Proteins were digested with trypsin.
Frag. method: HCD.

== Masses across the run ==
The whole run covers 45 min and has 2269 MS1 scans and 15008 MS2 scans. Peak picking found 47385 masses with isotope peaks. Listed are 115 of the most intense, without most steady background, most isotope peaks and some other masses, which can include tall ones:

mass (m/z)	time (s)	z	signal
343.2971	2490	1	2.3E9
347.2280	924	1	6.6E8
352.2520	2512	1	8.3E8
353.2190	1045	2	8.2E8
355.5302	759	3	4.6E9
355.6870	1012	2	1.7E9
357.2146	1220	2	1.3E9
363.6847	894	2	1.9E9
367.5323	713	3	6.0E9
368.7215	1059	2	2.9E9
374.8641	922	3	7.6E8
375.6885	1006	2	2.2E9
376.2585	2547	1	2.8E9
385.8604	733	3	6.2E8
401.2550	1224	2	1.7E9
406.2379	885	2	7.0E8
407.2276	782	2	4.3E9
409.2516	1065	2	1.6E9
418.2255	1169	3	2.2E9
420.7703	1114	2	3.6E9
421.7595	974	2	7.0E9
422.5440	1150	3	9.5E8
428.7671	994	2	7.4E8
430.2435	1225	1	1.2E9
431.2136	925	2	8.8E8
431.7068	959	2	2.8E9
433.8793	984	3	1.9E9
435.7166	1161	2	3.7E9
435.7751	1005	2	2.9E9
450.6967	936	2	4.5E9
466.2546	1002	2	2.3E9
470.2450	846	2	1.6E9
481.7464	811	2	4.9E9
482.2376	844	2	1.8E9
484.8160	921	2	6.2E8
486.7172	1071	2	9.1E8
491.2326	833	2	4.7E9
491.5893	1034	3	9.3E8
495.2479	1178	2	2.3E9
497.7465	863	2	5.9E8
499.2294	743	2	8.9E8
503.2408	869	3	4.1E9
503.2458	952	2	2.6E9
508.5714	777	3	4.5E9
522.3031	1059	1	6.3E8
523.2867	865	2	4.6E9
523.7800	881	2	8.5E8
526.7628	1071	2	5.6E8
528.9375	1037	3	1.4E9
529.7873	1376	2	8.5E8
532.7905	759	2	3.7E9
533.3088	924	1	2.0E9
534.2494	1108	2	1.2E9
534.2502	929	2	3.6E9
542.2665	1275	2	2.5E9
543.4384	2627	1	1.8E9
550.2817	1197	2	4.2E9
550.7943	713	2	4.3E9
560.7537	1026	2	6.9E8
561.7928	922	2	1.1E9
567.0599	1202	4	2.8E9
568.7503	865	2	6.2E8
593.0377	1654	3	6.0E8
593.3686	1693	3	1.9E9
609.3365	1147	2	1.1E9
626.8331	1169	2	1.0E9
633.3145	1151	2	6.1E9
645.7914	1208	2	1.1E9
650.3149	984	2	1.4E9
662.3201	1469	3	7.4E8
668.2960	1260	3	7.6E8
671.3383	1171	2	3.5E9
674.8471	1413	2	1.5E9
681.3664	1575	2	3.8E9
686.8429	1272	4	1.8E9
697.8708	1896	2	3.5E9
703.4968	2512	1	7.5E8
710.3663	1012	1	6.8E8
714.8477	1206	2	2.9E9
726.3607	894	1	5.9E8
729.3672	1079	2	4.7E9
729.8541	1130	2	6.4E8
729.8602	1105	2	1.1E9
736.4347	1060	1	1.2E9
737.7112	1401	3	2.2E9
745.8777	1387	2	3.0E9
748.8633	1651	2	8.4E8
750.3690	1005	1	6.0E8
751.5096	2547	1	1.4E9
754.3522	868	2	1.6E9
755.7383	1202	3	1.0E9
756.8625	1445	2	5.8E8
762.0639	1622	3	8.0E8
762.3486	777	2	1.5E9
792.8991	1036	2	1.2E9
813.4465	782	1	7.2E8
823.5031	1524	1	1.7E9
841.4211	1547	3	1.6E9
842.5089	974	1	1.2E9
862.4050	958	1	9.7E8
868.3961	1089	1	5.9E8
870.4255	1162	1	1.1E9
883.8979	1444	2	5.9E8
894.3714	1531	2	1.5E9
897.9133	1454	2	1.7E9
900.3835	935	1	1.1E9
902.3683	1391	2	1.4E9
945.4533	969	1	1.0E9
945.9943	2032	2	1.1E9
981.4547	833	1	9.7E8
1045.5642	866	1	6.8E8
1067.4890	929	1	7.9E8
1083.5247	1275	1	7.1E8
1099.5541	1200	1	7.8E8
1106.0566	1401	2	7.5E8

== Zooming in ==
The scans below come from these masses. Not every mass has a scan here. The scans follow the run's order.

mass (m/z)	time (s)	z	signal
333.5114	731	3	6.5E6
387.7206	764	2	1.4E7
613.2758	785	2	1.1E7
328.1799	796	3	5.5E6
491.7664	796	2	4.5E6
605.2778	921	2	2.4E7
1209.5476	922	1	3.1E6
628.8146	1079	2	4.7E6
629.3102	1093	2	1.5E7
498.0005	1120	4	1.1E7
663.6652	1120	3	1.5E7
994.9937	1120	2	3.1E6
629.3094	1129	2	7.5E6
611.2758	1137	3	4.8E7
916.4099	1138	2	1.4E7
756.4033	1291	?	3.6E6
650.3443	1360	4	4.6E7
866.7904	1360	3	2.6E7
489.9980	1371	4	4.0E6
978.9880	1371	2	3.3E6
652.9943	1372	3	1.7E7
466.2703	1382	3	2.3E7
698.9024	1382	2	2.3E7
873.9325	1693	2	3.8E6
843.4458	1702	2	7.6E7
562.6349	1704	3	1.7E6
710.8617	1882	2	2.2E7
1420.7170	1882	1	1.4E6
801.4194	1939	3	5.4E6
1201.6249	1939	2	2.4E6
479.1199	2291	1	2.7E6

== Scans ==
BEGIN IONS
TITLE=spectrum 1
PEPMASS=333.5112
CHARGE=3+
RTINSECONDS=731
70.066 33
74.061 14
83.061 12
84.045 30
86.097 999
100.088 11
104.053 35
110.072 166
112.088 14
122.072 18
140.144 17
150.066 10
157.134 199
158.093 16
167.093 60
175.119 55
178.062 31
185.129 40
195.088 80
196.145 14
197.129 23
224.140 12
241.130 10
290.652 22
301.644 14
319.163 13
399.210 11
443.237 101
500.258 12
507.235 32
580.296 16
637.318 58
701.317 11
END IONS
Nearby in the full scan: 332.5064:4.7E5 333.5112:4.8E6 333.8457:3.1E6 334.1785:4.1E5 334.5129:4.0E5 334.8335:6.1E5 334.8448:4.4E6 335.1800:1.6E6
Peak labels: 175.119 is y1 +R; 507.235 is y4 +GQM[Oxidation]; 701.317 is y6 +GH; 185.129 is b2 +IA; 158.093 is y1-NH3; 443.237 is y4-CH4SO; 580.296 is y5-CH4SO; 637.318 is y6-CH4SO; 157.134 is a2; 167.093 is internal GH-CO; 195.088 is internal GH; 84.045 is Imm-Q-NH3; 86.097 is Imm-L/I; 104.053 is Imm-M; 110.072 is Imm-H; 112.088 is Imm-R-NH3
Suggested sequence: IAIGHGQM[Oxidation]R, 95%

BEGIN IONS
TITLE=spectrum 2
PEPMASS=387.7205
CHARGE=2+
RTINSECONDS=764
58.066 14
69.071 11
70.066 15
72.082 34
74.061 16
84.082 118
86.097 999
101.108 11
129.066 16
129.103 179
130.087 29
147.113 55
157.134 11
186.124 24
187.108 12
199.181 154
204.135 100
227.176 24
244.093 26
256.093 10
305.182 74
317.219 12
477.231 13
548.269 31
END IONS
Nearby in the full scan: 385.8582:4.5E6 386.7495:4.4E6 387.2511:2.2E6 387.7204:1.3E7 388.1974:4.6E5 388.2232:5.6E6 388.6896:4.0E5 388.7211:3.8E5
Peak labels: 147.113 is y1 +K; 204.135 is y2 +G; 305.182 is y3 +T; 477.231 is y5 +GD; 548.269 is y6 +A; 227.176 is b2 +LL; 129.103 is y1-H2O; 130.087 is y1-NH3; 186.124 is y2-H2O; 187.108 is y2-NH3; 199.181 is a2; 129.066 is internal AG; 244.093 is internal AGD; 74.061 is Imm-T; 84.082 is Imm-K-NH3; 86.097 is Imm-L/I; 101.108 is Imm-K
Suggested sequence: LLAGDTGK, 99%

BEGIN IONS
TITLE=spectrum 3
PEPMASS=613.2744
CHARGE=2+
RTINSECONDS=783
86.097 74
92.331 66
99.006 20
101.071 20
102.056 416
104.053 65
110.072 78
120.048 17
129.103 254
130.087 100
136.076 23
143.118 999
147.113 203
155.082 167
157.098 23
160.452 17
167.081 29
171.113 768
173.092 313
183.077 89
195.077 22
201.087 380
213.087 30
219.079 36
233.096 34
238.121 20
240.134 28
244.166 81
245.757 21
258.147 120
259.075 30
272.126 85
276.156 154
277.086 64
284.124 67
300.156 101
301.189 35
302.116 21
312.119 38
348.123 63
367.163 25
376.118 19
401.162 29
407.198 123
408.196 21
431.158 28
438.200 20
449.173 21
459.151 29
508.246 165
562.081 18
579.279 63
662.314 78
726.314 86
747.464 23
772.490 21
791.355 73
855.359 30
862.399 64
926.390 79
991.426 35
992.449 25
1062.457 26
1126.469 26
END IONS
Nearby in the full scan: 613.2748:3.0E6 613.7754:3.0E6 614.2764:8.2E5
Peak labels: 147.113 is y1 +K; 276.156 is y2 +E; 407.198 is y3 +M; 508.246 is y4 +T; 579.279 is y5 +A; 726.314 is y6 +M[Oxidation]; 855.359 is y7 +E; 926.390 is y8 +A; 1126.469 is y10 +AE; 171.113 is b2 +VA; 300.156 is b3 +E; 129.103 is y1-H2O; 130.087 is y1-NH3; 258.147 is y2-H2O; 662.314 is y6-CH4SO; 862.399 is y8-CH4SO; 143.118 is a2; 155.082 is internal AT-H2O; 173.092 is internal AT; 183.077 is internal AE-H2O; 201.087 is internal AE; 219.079 is internal M[Oxidation]A; 233.096 is internal TM; 259.075 is internal EM[Oxidation]-H2O; 272.126 is internal AEA; 277.086 is internal EM[Oxidation]; 348.123 is internal AEM[Oxidation]; 449.173 is internal EM[Oxidation]AT; 102.056 is Imm-E; 104.053 is Imm-M
Suggested sequence: VAEAEM[Oxidation]ATMEK, 99%

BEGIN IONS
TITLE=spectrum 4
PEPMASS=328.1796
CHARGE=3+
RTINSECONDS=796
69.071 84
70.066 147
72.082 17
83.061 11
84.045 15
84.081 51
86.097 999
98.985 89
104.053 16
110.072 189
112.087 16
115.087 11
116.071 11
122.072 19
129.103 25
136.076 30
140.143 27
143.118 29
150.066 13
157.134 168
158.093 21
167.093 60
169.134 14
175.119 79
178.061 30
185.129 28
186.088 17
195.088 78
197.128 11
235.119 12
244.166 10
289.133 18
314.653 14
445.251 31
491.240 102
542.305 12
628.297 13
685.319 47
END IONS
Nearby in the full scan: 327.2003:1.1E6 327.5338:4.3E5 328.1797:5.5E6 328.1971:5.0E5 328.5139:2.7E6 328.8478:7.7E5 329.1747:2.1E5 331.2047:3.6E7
Compared with scan 1, this peptide measures about 15.99 Da lighter. The peaks in common include scan 1's b2 and y1. Moved by the same mass: that scan's y4 to 491.240, y6 to 685.319.
Peak labels: 175.119 is y1 +R; 491.240 is y4 +GQM; 628.297 is y5 +H; 314.653 is y5²⁺; 685.319 is y6 +G; 185.129 is b2 +IA; 158.093 is y1-NH3; 289.133 is y2-NH3; 157.134 is a2; 167.093 is internal GH-CO; 186.088 is internal GQ; 195.088 is internal GH; 84.045 is Imm-Q-NH3; 86.097 is Imm-L/I; 104.053 is Imm-M; 110.072 is Imm-H; 112.087 is Imm-R-NH3
Suggested sequence: IAIGHGQMR, 99%

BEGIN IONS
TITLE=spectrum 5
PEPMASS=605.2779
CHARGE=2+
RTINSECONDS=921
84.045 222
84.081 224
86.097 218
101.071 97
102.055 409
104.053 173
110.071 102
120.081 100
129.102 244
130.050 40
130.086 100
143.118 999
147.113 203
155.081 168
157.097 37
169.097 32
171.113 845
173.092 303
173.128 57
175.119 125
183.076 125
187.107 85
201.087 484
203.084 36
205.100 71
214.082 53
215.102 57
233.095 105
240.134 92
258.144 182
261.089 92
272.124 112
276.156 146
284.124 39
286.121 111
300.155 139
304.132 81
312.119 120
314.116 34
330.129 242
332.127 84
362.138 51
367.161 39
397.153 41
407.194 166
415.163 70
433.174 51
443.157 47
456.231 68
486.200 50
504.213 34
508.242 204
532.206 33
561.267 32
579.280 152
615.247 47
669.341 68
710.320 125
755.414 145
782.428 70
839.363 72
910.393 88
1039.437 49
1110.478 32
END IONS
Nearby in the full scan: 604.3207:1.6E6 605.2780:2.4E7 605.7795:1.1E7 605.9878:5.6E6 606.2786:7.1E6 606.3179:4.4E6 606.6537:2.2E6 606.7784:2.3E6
Compared with scan 3, this peptide measures about 15.99 Da lighter. Shared peaks include that scan's b2, b3, y1, y2, y3, y4 and y5. Shifted by that mass: that scan's y6 to 710.320, y7 to 839.363, y8 to 910.393, y10 to 1110.478.
Peak labels: 147.113 is y1 +K; 276.156 is y2 +E; 407.194 is y3 +M; 508.242 is y4 +T; 579.280 is y5 +A; 710.320 is y6 +M; 839.363 is y7 +E; 910.393 is y8 +A; 1039.437 is y9 +E; 1110.478 is y10 +A; 171.113 is b2 +VA; 300.155 is b3 +E; 129.102 is y1-H2O; 130.086 is y1-NH3; 258.144 is y2-H2O; 561.267 is y5-H2O; 143.118 is a2; 155.081 is internal AT-H2O; 173.092 is internal AT; 183.076 is internal AE-H2O; 201.087 is internal AE; 203.084 is internal MA; 205.100 is internal TM-CO; 233.095 is internal TM; 261.089 is internal EM; 272.124 is internal AEA; 286.121 is internal MAT-H2O; 304.132 is internal MAT; 312.119 is internal EAE-H2O; 314.116 is internal AEM-H2O; 330.129 is internal EAE; 332.127 is internal AEM; 362.138 is internal TME; 433.174 is internal EMAT; 84.045 is Imm-E-H2O; 84.081 is Imm-K-NH3; 102.055 is Imm-E; 104.053 is Imm-M
Suggested sequence: VAEAEMATMEK, 99%

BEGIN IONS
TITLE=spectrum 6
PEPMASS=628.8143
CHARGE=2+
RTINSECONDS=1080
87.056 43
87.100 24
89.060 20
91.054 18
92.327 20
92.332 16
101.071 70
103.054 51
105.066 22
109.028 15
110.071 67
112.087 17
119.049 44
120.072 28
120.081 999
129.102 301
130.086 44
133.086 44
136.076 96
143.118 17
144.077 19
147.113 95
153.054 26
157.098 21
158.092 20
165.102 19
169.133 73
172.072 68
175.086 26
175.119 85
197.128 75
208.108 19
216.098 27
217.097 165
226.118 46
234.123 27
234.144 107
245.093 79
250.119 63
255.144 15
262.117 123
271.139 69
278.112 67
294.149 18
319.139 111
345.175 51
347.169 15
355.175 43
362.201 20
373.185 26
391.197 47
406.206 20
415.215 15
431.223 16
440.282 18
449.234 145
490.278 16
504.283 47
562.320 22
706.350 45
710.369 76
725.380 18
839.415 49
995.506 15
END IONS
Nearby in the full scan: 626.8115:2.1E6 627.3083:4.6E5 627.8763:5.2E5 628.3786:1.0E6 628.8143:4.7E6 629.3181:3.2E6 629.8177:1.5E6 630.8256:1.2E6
Peak labels: 147.113 is y1 +K; 234.144 is y2 +S; 362.201 is y3 +Q; 449.234 is y4 +S; 562.320 is y5 +I; 725.380 is y6 +Y; 839.415 is y7 +N; 995.506 is y9 +GV; 262.117 is b2 +FN; 319.139 is b3 +G; 129.102 is y1-H2O; 130.086 is y1-NH3; 345.175 is y3-NH3; 431.223 is y4-H2O; 245.093 is b2-NH3; 234.123 is a2; 144.077 is internal NG-CO; 157.098 is internal GV; 172.072 is internal NG; 216.098 is internal SQ; 250.119 is internal NY-CO; 271.139 is internal NGV; 278.112 is internal NY; 391.197 is internal NYI; 87.056 is Imm-N; 101.071 is Imm-Q; 120.081 is Imm-F; 136.076 is Imm-Y
Suggested sequence: FNGVNYISQSK, 90%

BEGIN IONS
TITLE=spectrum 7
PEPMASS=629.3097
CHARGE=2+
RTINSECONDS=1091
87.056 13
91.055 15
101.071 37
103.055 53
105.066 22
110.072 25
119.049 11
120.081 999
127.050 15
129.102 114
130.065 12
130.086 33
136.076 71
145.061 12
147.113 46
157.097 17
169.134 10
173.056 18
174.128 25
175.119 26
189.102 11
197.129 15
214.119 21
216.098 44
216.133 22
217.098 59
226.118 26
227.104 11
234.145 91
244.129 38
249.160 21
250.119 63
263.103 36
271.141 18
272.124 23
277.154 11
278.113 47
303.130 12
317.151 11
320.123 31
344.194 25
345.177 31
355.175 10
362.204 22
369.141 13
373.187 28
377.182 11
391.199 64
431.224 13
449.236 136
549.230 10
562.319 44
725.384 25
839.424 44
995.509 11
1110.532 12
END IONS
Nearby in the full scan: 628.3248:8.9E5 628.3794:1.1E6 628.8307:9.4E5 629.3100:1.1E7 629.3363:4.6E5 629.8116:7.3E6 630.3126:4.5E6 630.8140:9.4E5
Against scan 6, this peptide measures about 0.99 Da heavier. Shared peaks include that scan's y1, y2, y3, y4, y5, y6, y7 and y9. Shifted by that mass: scan 6's b2 to 263.103, b3 to 320.123.
Peak labels: 147.113 is y1 +K; 234.145 is y2 +S; 362.204 is y3 +Q; 449.236 is y4 +S; 562.319 is y5 +I; 725.384 is y6 +Y; 839.424 is y7 +N; 995.509 is y9 +GV; 1110.532 is y10 +N[Deamidated]; 263.103 is b2 +FN[Deamidated]; 320.123 is b3 +G; 129.102 is y1-H2O; 130.086 is y1-NH3; 216.133 is y2-H2O; 344.194 is y3-H2O; 345.177 is y3-NH3; 431.224 is y4-H2O; 145.061 is internal N[Deamidated]G-CO; 157.097 is internal GV; 173.056 is internal N[Deamidated]G; 214.119 is internal VN; 216.098 is internal SQ; 249.160 is internal YI-CO; 250.119 is internal NY-CO; 271.141 is internal GVN; 272.124 is internal N[Deamidated]GV; 277.154 is internal YI; 278.113 is internal NY; 303.130 is internal SQS; 377.182 is internal VNY; 391.199 is internal NYI; 87.056 is Imm-N; 101.071 is Imm-Q; 120.081 is Imm-F; 136.076 is Imm-Y
Suggested sequence: FN[Deamidated]GVNYISQSK, 99%

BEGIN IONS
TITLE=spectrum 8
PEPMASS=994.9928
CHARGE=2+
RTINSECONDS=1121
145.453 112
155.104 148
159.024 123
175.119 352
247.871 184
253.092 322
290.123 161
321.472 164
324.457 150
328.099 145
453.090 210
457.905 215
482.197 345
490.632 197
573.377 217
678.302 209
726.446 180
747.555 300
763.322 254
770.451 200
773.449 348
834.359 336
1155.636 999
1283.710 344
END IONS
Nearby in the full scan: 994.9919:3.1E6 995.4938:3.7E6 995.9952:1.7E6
Peak labels: 175.119 is y1 +R; 573.377 is y5; 773.449 is y7 +AE; 1155.636 is y11; 1283.710 is y13 +GA; 482.197 is b5; 763.322 is b8 +SHG; 834.359 is b9 +A; 253.092 is internal HD
Suggested sequence: AGTHDSHGAPLGDAEIALTR, 90%

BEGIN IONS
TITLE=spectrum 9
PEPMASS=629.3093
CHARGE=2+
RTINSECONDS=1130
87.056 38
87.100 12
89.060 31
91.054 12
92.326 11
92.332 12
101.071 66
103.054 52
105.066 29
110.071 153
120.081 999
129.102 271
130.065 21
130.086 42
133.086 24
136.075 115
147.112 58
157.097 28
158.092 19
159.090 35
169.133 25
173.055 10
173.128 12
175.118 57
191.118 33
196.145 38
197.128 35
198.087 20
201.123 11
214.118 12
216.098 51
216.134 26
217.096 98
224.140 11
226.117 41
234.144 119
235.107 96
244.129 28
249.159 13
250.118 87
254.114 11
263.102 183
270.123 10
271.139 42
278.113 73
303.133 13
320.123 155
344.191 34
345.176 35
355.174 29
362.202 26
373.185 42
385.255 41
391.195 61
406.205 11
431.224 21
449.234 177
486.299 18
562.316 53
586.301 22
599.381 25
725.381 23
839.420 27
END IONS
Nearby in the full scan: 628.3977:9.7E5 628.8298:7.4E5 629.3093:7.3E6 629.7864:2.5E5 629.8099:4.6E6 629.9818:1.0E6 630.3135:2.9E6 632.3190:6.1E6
Same precursor as scan 7. The peaks in common include that scan's b3, y1, y2, y3, y4, y5, y6 and y7.
Peak labels: 147.112 is y1 +K; 234.144 is y2 +S; 362.202 is y3 +Q; 449.234 is y4 +S; 562.316 is y5 +I; 725.381 is y6 +Y; 839.420 is y7 +N; 263.102 is b2 +FN[Deamidated]; 320.123 is b3 +G; 129.102 is y1-H2O; 130.086 is y1-NH3; 216.134 is y2-H2O; 344.191 is y3-H2O; 345.176 is y3-NH3; 431.224 is y4-H2O; 235.107 is a2; 157.097 is internal GV; 173.055 is internal N[Deamidated]G; 173.128 is internal IS-CO; 198.087 is internal SQ-H2O; 201.123 is internal IS; 214.118 is internal VN; 216.098 is internal SQ; 250.118 is internal NY-CO; 271.139 is internal GVN; 278.113 is internal NY; 391.195 is internal NYI; 87.056 is Imm-N; 101.071 is Imm-Q; 120.081 is Imm-F; 136.075 is Imm-Y
Suggested sequence: FN[Deamidated]GVNYISQSK, 98%

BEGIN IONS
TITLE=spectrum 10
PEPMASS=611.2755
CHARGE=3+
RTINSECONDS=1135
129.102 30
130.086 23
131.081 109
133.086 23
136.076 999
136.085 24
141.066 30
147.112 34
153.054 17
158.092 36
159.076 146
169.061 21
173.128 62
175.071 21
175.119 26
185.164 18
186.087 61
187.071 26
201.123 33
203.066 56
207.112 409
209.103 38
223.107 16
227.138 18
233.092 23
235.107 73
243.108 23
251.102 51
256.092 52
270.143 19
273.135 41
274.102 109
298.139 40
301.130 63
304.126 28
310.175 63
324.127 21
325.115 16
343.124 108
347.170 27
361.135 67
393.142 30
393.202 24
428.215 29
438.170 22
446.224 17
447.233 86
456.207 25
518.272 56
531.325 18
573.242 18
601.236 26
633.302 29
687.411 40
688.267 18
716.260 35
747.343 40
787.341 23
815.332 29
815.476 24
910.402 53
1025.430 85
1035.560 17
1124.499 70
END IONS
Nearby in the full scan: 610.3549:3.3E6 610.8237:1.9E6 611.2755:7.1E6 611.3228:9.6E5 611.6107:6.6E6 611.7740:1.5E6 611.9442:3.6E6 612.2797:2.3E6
Peak labels: 147.112 is y1 +K; 310.175 is y2 +Y; 447.233 is y3 +H; 518.272 is y4 +A; 633.302 is y5 +D; 747.343 is y6 +N; 910.402 is y7 +Y; 1025.430 is y8 +D; 1124.499 is y9 +V; 235.107 is b2 +AY; 129.102 is y1-H2O; 130.086 is y1-NH3; 304.126 is b3-H2O; 207.112 is a2; 131.081 is internal SA-CO; 141.066 is internal SA-H2O; 159.076 is internal SA; 173.128 is internal SI-CO; 175.071 is internal DS-CO; 187.071 is internal AD; 201.123 is internal SI; 203.066 is internal DS; 209.103 is internal AH; 223.107 is internal YS-CO; 233.092 is internal YS-H2O; 251.102 is internal YS; 256.092 is internal SAD-H2O; 273.135 is internal HY-CO; 274.102 is internal SAD; 301.130 is internal HY; 324.127 is internal DAH; 361.135 is internal SADS; 393.142 is internal DYN; 438.170 is internal NDAH; 136.076 is Imm-Y
Suggested sequence: AYSADSIVDYNDAHYK, 99%

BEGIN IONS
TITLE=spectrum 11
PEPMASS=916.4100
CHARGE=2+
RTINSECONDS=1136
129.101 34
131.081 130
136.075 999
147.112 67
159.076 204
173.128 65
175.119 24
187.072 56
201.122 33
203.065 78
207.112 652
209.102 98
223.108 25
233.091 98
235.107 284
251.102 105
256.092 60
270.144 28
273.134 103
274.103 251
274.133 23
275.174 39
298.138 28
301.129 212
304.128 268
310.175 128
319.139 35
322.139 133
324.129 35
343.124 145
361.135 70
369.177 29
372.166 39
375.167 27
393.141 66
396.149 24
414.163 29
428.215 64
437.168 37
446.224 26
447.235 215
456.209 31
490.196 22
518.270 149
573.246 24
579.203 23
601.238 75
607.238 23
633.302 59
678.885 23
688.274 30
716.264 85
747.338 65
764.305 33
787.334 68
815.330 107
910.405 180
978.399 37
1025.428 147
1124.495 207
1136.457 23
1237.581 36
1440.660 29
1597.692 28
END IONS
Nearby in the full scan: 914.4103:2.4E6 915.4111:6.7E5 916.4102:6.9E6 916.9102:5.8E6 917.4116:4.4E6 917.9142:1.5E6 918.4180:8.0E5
Same neutral mass as scan 10, in a different charge state and at about the same time. The peaks in common include that scan's y2, y3, y4, y5, y6, y7, y8 and y9.
Peak labels: 147.112 is y1 +K; 310.175 is y2 +Y; 447.235 is y3 +H; 518.270 is y4 +A; 633.302 is y5 +D; 747.338 is y6 +N; 910.405 is y7 +Y; 1025.428 is y8 +D; 1124.495 is y9 +V; 1237.581 is y10 +I; 235.107 is b2 +AY; 322.139 is b3 +S; 129.101 is y1-H2O; 304.128 is b3-H2O; 375.167 is b4-H2O; 490.196 is b5-H2O; 207.112 is a2; 131.081 is internal SA-CO; 159.076 is internal SA; 173.128 is internal SI-CO; 187.072 is internal AD; 201.122 is internal SI; 203.065 is internal DS; 209.102 is internal AH; 223.108 is internal YS-CO; 233.091 is internal YS-H2O; 251.102 is internal YS; 256.092 is internal SAD-H2O; 273.134 is internal HY-CO; 274.103 is internal SAD; 301.129 is internal HY; 324.129 is internal DAH; 361.135 is internal SADS; 372.166 is internal AHY; 393.141 is internal DYN; 437.168 is internal YSAD; 136.075 is Imm-Y
Suggested sequence: AYSADSIVDYNDAHYK, 99%

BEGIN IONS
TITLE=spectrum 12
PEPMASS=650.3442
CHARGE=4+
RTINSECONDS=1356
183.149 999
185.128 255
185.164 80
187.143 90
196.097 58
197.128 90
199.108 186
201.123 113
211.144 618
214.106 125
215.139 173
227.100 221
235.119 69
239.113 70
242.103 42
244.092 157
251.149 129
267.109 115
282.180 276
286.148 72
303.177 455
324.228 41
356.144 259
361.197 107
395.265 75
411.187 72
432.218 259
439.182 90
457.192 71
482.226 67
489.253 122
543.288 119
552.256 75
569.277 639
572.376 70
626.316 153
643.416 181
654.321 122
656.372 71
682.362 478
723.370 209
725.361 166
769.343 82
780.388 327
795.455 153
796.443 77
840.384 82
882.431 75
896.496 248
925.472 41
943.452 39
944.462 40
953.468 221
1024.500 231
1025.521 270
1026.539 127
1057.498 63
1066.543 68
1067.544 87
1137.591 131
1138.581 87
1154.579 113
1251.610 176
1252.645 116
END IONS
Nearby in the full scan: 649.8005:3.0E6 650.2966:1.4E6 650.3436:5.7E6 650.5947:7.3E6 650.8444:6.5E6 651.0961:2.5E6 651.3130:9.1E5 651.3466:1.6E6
Peak labels: 303.177 is y2 +QR; 432.218 is y3 +E; 569.277 is y4 +H; 682.362 is y5 +L; 896.496 is y7 +TL; 1154.579 is y9 +EE; 626.316 is y10²⁺ +P; 211.144 is b2 +LP; 324.228 is b3 +L; 395.265 is b4 +A; 286.148 is y2-NH3; 552.256 is y4-NH3; 183.149 is a2; 185.128 is internal LA; 187.143 is internal TL-CO; 197.128 is internal TL-H2O; 215.139 is internal TL; 239.113 is internal HE-CO; 251.149 is internal LH; 267.109 is internal HE; 282.180 is internal PLA; 356.144 is internal PEE; 411.187 is internal PPSE; 457.192 is internal PEET; 482.226 is internal PPSEA
Suggested sequence: LPLALDSRPPSEAPEETLLHEQR, 99%

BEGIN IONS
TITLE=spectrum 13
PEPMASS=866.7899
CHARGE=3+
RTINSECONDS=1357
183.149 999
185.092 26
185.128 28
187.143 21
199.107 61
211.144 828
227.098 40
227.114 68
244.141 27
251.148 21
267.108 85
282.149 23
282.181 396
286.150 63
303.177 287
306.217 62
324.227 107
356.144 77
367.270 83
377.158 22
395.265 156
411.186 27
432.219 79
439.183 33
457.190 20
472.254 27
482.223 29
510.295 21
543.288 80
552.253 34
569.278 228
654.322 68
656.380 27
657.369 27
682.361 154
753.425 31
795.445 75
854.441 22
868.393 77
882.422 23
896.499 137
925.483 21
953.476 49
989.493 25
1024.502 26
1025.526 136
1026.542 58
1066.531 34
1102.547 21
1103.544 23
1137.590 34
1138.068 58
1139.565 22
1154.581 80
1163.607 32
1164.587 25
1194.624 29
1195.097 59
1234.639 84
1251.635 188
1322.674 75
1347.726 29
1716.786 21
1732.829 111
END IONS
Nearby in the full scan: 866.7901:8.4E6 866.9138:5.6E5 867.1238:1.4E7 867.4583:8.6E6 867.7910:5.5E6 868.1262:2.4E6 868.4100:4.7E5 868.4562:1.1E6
The same neutral mass as scan 12, in a different charge state and at about the same time. Shared peaks include that scan's b3, b4, y2, y3, y4, y5, y7 and y9.
Peak labels: 303.177 is y2 +QR; 432.219 is y3 +E; 569.278 is y4 +H; 682.361 is y5 +L; 795.445 is y6 +L; 896.499 is y7 +T; 1154.581 is y9 +EE; 1251.635 is y10 +P; 1322.674 is y11 +A; 1102.547 is y19²⁺; 1138.068 is y20²⁺ +A; 211.144 is b2 +LP; 324.227 is b3 +L; 395.265 is b4 +A; 1347.726 is b13; 286.150 is y2-NH3; 552.253 is y4-NH3; 306.217 is b3-H2O; 183.149 is a2; 367.270 is a4; 185.092 is internal PS; 185.128 is internal LA; 244.141 is internal SR; 251.148 is internal LH; 267.108 is internal HE; 282.181 is internal PLA; 356.144 is internal PEE; 411.186 is internal PPSE; 457.190 is internal PEET; 472.254 is internal LDSR; 482.223 is internal PPSEA; 510.295 is internal PLALD
Suggested sequence: LPLALDSRPPSEAPEETLLHEQR, 99%

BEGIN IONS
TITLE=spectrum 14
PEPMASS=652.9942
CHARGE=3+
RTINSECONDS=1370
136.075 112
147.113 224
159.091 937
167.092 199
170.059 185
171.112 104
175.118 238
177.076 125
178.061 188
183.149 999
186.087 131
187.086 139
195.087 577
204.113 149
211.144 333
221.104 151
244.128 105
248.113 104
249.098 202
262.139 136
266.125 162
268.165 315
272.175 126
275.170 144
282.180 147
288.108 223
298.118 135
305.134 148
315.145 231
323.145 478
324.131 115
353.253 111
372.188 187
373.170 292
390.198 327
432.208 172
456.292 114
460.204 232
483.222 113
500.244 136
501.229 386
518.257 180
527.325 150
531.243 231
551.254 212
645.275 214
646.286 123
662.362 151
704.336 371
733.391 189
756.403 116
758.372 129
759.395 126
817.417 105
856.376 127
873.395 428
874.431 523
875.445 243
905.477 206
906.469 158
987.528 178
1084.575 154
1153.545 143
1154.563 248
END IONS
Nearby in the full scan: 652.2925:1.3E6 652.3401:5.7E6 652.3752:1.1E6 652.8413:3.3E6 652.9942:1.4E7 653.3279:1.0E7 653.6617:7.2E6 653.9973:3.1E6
Peak labels: 147.113 is y1 +K; 262.139 is y2 +D; 390.198 is y3 +Q; 518.257 is y4 +Q; 704.336 is y5 +W; 817.417 is y6 +L; 874.431 is y7 +G; 987.528 is y8 +L; 1084.575 is y9 +P; 195.087 is b2 +GH; 323.145 is b3 +Q; 460.204 is b4 +H; 531.243 is b5 +A; 266.125 is b5²⁺; 758.372 is b7 +NL; 873.395 is b8 +D; 244.128 is y2-H2O; 372.188 is y3-H2O; 373.170 is y3-NH3; 187.086 is y3-NH3²⁺; 500.244 is y4-H2O; 501.229 is y4-NH3; 177.076 is b2-H2O; 305.134 is b3-H2O; 856.376 is b8-NH3; 167.092 is a2; 432.208 is a4; 171.112 is internal LG; 183.149 is internal PL-CO; 186.087 is internal AN; 211.144 is internal PL; 268.165 is internal PLG; 315.145 is internal WQ; 159.091 is Imm-W
Suggested sequence: GHQHANLDPLGLWQQDK, 99%

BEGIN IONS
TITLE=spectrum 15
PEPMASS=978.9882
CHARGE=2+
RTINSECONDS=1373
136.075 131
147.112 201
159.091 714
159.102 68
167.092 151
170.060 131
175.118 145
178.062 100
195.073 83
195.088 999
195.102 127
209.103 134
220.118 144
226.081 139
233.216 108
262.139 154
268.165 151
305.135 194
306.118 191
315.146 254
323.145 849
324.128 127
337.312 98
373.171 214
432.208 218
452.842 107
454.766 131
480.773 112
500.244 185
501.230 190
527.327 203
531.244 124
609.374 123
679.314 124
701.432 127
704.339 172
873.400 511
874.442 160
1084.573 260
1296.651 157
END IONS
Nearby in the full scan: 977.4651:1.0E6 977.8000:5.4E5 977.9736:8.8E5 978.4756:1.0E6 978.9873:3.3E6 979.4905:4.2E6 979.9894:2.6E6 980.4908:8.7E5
The same neutral mass as scan 14, at another charge and at about the same time. Recurring here: scan 14's b3, b5, b8, y1, y2, y5, y7 and y9.
Peak labels: 147.112 is y1 +K; 262.139 is y2 +D; 704.339 is y5 +WQQ; 874.442 is y7 +GL; 1084.573 is y9 +PL; 195.088 is b2 +GH; 323.145 is b3 +Q; 531.244 is b5 +HA; 873.400 is b8 +NLD; 373.171 is y3-NH3; 500.244 is y4-H2O; 501.230 is y4-NH3; 305.135 is b3-H2O; 306.118 is b3-NH3; 167.092 is a2; 209.103 is internal HA; 268.165 is internal PLG; 315.146 is internal WQ; 159.091 is Imm-W
Suggested sequence: GHQHANLDPLGLWQQDK, 99%

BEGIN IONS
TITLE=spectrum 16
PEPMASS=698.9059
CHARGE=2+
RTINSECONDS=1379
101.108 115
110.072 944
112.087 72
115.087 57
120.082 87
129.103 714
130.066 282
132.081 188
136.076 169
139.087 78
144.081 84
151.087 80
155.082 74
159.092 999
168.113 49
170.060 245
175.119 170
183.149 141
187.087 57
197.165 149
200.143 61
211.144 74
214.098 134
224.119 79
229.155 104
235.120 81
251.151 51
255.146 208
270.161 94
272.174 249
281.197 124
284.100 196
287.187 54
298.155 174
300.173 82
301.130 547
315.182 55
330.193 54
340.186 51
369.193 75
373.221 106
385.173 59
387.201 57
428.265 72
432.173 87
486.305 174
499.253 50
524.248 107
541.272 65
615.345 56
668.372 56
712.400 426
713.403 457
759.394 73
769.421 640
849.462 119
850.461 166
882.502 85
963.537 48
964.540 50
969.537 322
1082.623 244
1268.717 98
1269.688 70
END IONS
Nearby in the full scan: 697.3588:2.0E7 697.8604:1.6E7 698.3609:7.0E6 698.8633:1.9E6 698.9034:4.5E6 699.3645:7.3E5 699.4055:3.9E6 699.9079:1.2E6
Peak labels: 229.155 is y2 +PL; 486.305 is y4 +TR; 615.345 is y5 +E; 769.421 is y7 +PG; 882.502 is y8 +L; 969.537 is y9 +S; 1082.623 is y10 +L; 315.182 is b2 +KW; 428.265 is b3 +L; 211.144 is y2-H2O; 298.155 is b2-NH3; 101.108 is a1; 287.187 is a2; 369.193 is internal WLS-H2O; 385.173 is internal PGET; 387.201 is internal WLS; 541.272 is internal PGETR; 112.087 is Imm-R-NH3; 159.092 is Imm-W
Suggested sequence: KWLSLPGETRPL, 85%

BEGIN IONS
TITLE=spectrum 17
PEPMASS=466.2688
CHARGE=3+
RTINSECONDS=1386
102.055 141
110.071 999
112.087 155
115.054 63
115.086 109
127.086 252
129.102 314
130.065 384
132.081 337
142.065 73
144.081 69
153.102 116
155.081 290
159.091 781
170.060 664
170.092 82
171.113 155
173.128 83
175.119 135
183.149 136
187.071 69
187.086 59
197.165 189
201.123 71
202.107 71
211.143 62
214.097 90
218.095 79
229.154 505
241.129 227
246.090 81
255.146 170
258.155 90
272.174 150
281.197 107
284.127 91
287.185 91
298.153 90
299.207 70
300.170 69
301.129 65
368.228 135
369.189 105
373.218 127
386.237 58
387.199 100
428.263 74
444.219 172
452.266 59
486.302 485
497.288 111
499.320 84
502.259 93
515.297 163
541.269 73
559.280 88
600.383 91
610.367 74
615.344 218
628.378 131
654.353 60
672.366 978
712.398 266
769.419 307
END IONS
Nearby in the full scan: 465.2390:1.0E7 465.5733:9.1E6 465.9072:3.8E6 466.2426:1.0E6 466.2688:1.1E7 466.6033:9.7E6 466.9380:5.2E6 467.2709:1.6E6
The same neutral mass as scan 16, at another charge and at about the same time. The peaks in common include scan 16's b3, y2, y4, y5 and y7.
Peak labels: 229.154 is y2 +PL; 486.302 is y4 +TR; 615.344 is y5 +E; 672.366 is y6 +G; 769.419 is y7 +P; 428.263 is b3 +KWL; 515.297 is b4 +S; 258.155 is b4²⁺; 628.378 is b5 +L; 211.143 is y2-H2O; 368.228 is y3-NH3; 654.353 is y6-H2O; 298.153 is b2-NH3; 497.288 is b4-H2O; 610.367 is b5-H2O; 287.185 is a2; 600.383 is a5; 369.189 is internal WLS-H2O; 387.199 is internal WLS; 444.219 is internal GETR; 541.269 is internal PGETR; 102.055 is Imm-E; 112.087 is Imm-R-NH3; 159.091 is Imm-W
Suggested sequence: KWLSLPGETRPL, 99%

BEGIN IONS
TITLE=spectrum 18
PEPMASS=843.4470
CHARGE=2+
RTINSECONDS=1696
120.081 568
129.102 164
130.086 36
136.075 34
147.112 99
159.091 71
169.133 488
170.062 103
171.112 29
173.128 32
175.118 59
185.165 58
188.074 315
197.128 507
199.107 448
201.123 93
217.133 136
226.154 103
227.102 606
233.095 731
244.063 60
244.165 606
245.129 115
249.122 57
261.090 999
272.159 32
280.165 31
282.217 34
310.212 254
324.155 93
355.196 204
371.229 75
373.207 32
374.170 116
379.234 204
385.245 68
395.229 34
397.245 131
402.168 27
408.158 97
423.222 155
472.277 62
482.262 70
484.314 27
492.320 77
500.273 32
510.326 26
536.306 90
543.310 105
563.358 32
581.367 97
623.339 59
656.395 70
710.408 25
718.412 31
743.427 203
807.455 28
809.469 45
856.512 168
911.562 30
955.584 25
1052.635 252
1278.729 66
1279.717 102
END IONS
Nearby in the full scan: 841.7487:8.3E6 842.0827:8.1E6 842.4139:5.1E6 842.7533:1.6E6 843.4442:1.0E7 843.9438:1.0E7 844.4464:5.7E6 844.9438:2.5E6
Peak labels: 147.112 is y1 +K; 244.165 is y2 +P; 373.207 is y3 +E; 472.277 is y4 +V; 543.310 is y5 +A; 656.395 is y6 +I; 743.427 is y7 +S; 856.512 is y8 +I; 955.584 is y9 +V; 1052.635 is y10 +P; 1278.729 is y12 +PE; 261.090 is b2 +ME; 408.158 is b3 +F; 129.102 is y1-H2O; 130.086 is y1-NH3; 226.154 is y2-H2O; 355.196 is y3-H2O; 233.095 is a2; 169.133 is internal PV-CO; 171.112 is internal AV; 173.128 is internal IS-CO; 197.128 is internal PV; 199.107 is internal PE-CO; 201.123 is internal IS; 217.133 is internal FP-CO; 227.102 is internal PE; 245.129 is internal FP; 272.159 is internal SIA; 310.212 is internal PVI; 324.155 is internal PEP; 371.229 is internal SIAV; 374.170 is internal EFP; 385.245 is internal ISIA; 397.245 is internal PVIS; 423.222 is internal PEPV; 510.326 is internal PVISI; 536.306 is internal PEPVI; 581.367 is internal PVISIA; 623.339 is internal PEPVIS; 120.081 is Imm-F
Suggested sequence: MEFPEPVISIAVEPK, 99%

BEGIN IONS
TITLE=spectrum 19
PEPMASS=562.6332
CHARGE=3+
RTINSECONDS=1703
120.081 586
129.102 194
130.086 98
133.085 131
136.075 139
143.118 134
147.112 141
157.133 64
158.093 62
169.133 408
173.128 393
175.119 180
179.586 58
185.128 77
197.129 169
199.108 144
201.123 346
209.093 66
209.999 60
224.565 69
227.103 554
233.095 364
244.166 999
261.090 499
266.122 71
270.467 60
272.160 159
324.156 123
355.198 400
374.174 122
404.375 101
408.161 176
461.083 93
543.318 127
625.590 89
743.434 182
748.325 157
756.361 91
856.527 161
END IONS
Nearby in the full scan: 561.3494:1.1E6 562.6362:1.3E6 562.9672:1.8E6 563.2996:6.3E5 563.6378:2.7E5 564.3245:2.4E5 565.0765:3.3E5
Same neutral mass as scan 18, at another charge and at about the same time. The peaks in common include that scan's b2, b3, y1, y2, y5, y7 and y8.
Peak labels: 147.112 is y1 +K; 244.166 is y2 +P; 543.318 is y5 +AVE; 272.160 is y5²⁺; 743.434 is y7 +SI; 856.527 is y8 +I; 261.090 is b2 +ME; 408.161 is b3 +F; 129.102 is y1-H2O; 130.086 is y1-NH3; 355.198 is y3-H2O; 233.095 is a2; 157.133 is internal IA-CO; 169.133 is internal PV-CO; 173.128 is internal IS-CO; 185.128 is internal IA; 197.129 is internal PV; 199.108 is internal PE-CO; 201.123 is internal IS; 209.093 is internal PE-H2O; 227.103 is internal PE; 324.156 is internal PEP; 374.174 is internal EFP; 120.081 is Imm-F
Suggested sequence: MEFPEPVISIAVEPK, 99%

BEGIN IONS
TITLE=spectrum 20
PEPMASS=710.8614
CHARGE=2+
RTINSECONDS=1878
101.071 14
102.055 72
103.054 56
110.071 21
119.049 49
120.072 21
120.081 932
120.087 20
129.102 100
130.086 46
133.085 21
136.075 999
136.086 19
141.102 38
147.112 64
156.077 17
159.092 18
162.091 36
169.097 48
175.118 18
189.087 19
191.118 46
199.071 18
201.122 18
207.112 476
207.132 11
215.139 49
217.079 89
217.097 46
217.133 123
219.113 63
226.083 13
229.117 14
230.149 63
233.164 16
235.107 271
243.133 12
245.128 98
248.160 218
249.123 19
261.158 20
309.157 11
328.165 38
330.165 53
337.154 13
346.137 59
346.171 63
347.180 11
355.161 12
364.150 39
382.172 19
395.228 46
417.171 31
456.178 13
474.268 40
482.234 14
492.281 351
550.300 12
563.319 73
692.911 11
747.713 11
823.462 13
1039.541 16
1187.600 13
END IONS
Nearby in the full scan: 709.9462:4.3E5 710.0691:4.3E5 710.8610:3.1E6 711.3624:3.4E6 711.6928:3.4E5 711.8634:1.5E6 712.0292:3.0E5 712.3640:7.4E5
Peak labels: 147.112 is y1 +K; 248.160 is y2 +T; 395.228 is y3 +F; 492.281 is y4 +P; 563.319 is y5 +A; 823.462 is y7 +IF; 1039.541 is y9 +SE; 235.107 is b2 +YA; 382.172 is b3 +F; 129.102 is y1-H2O; 130.086 is y1-NH3; 230.149 is y2-H2O; 474.268 is y4-H2O; 347.180 is y6-NH3²⁺; 217.097 is b2-H2O; 207.112 is a2; 141.102 is internal AP-CO; 169.097 is internal AP; 189.087 is internal SE-CO; 191.118 is internal AF-CO; 199.071 is internal SE-H2O; 215.139 is internal EI-CO; 217.079 is internal SE; 217.133 is internal PF-CO; 219.113 is internal AF; 233.164 is internal IF-CO; 243.133 is internal EI; 245.128 is internal PF; 249.123 is internal FT; 261.158 is internal IF; 330.165 is internal SEI; 346.137 is internal FSE-H2O; 364.150 is internal FSE; 102.055 is Imm-E; 120.081 is Imm-F; 136.075 is Imm-Y
Suggested sequence: YAFSEIFAPFTK, 99%

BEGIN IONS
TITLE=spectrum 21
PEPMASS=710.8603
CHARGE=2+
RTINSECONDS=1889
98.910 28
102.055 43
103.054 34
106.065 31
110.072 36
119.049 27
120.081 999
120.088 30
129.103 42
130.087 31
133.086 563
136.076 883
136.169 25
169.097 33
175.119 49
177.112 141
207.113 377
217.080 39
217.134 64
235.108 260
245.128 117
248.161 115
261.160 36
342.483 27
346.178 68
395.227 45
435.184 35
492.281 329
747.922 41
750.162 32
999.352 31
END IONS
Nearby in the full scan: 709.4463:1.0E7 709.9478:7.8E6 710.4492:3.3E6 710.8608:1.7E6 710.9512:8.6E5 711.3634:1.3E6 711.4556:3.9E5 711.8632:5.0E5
The same precursor as scan 20 and at about the same time. Shared peaks include that scan's b2, y2, y3 and y4.
Peak labels: 248.161 is y2 +TK; 395.227 is y3 +F; 492.281 is y4 +P; 235.108 is b2 +YA; 129.103 is y1-H2O; 130.087 is y1-NH3; 207.113 is a2; 169.097 is internal AP; 217.080 is internal SE; 217.134 is internal PF-CO; 245.128 is internal PF; 261.160 is internal IF; 346.178 is internal PFT; 102.055 is Imm-E; 120.081 is Imm-F; 136.076 is Imm-Y
Suggested sequence: YAFSEIFAPFTK, 90%

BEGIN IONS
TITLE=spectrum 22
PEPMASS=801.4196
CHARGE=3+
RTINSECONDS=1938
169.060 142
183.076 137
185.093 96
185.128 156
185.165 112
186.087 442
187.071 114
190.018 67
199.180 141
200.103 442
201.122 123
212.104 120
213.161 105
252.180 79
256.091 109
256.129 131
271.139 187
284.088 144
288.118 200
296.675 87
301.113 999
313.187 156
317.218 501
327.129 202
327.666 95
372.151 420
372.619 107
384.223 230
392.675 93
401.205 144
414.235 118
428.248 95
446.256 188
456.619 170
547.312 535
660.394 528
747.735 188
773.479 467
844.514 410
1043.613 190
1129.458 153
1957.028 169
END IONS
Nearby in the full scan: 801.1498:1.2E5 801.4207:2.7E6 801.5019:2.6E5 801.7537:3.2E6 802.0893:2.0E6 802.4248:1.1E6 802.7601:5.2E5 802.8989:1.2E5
Peak labels: 317.218 is y3 +GLK; 446.256 is y4 +E; 547.312 is y5 +T; 660.394 is y6 +I; 773.479 is y7 +I; 844.514 is y8 +A; 1043.613 is y10 +AQ; 186.087 is b2 +AN; 301.113 is b3 +D; 372.151 is b4 +A; 428.248 is y4-H2O; 169.060 is b2-NH3; 284.088 is b3-NH3; 1129.458 is b13-H2O; 185.128 is internal LA; 185.165 is internal VL-CO; 187.071 is internal DA; 200.103 is internal AQ; 201.122 is internal TV; 213.161 is internal VL; 271.139 is internal AQA; 288.118 is internal TEG; 313.187 is internal LAQ; 384.223 is internal LAQA; 401.205 is internal ITEG
Suggested sequence: ANDAAGDGTTTATVLAQAIITEGLK, 90%

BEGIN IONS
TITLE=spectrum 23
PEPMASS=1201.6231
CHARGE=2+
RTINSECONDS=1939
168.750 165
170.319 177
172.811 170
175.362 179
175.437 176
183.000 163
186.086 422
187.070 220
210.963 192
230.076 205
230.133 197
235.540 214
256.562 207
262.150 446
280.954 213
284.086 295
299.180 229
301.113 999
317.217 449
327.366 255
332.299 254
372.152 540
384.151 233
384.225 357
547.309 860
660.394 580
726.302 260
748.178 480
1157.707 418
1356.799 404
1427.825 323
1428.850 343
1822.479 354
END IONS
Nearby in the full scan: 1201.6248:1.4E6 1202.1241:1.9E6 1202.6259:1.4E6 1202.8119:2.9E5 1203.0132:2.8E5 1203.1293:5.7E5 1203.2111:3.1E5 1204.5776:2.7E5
The same neutral mass as scan 22, in a different charge state and at about the same time. Shared peaks include scan 22's b2, b3, b4, y3, y5 and y6.
Peak labels: 317.217 is y3 +GLK; 547.309 is y5 +TE; 660.394 is y6 +I; 1356.799 is y13; 1427.825 is y14 +A; 186.086 is b2 +AN; 301.113 is b3 +D; 372.152 is b4 +A; 284.086 is b3-NH3; 187.070 is internal DA; 230.076 is internal ND; 384.225 is internal LAQA
Suggested sequence: ANDAAGDGTTTATVLAQAIITEGLK, 90%

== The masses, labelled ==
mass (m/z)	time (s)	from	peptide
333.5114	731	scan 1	IAIGHGQM[Oxidation]R
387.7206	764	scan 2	LLAGDTGK
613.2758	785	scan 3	VAEAEM[Oxidation]ATMEK
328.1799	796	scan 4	IAIGHGQMR
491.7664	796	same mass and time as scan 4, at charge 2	IAIGHGQMR
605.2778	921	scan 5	VAEAEMATMEK
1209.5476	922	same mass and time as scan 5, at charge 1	VAEAEMATMEK
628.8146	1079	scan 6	FNGVNYISQSK
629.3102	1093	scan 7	FN[Deamidated]GVNYISQSK
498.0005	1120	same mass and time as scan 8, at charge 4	AGTHDSHGAPLGDAEIALTR
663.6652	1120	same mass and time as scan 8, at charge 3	AGTHDSHGAPLGDAEIALTR
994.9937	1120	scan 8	AGTHDSHGAPLGDAEIALTR
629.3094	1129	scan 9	FN[Deamidated]GVNYISQSK
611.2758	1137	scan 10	AYSADSIVDYNDAHYK
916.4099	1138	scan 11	AYSADSIVDYNDAHYK
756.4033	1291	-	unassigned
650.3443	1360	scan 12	LPLALDSRPPSEAPEETLLHEQR
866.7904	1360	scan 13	LPLALDSRPPSEAPEETLLHEQR
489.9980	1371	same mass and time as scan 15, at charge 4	GHQHANLDPLGLWQQDK
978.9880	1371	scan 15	GHQHANLDPLGLWQQDK
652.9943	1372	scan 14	GHQHANLDPLGLWQQDK
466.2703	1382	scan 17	KWLSLPGETRPL
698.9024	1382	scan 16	KWLSLPGETRPL
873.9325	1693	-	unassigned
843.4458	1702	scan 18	MEFPEPVISIAVEPK
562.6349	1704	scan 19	MEFPEPVISIAVEPK
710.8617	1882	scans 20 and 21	YAFSEIFAPFTK
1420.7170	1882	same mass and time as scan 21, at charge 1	YAFSEIFAPFTK
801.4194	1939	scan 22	ANDAAGDGTTTATVLAQAIITEGLK
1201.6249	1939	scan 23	ANDAAGDGTTTATVLAQAIITEGLK
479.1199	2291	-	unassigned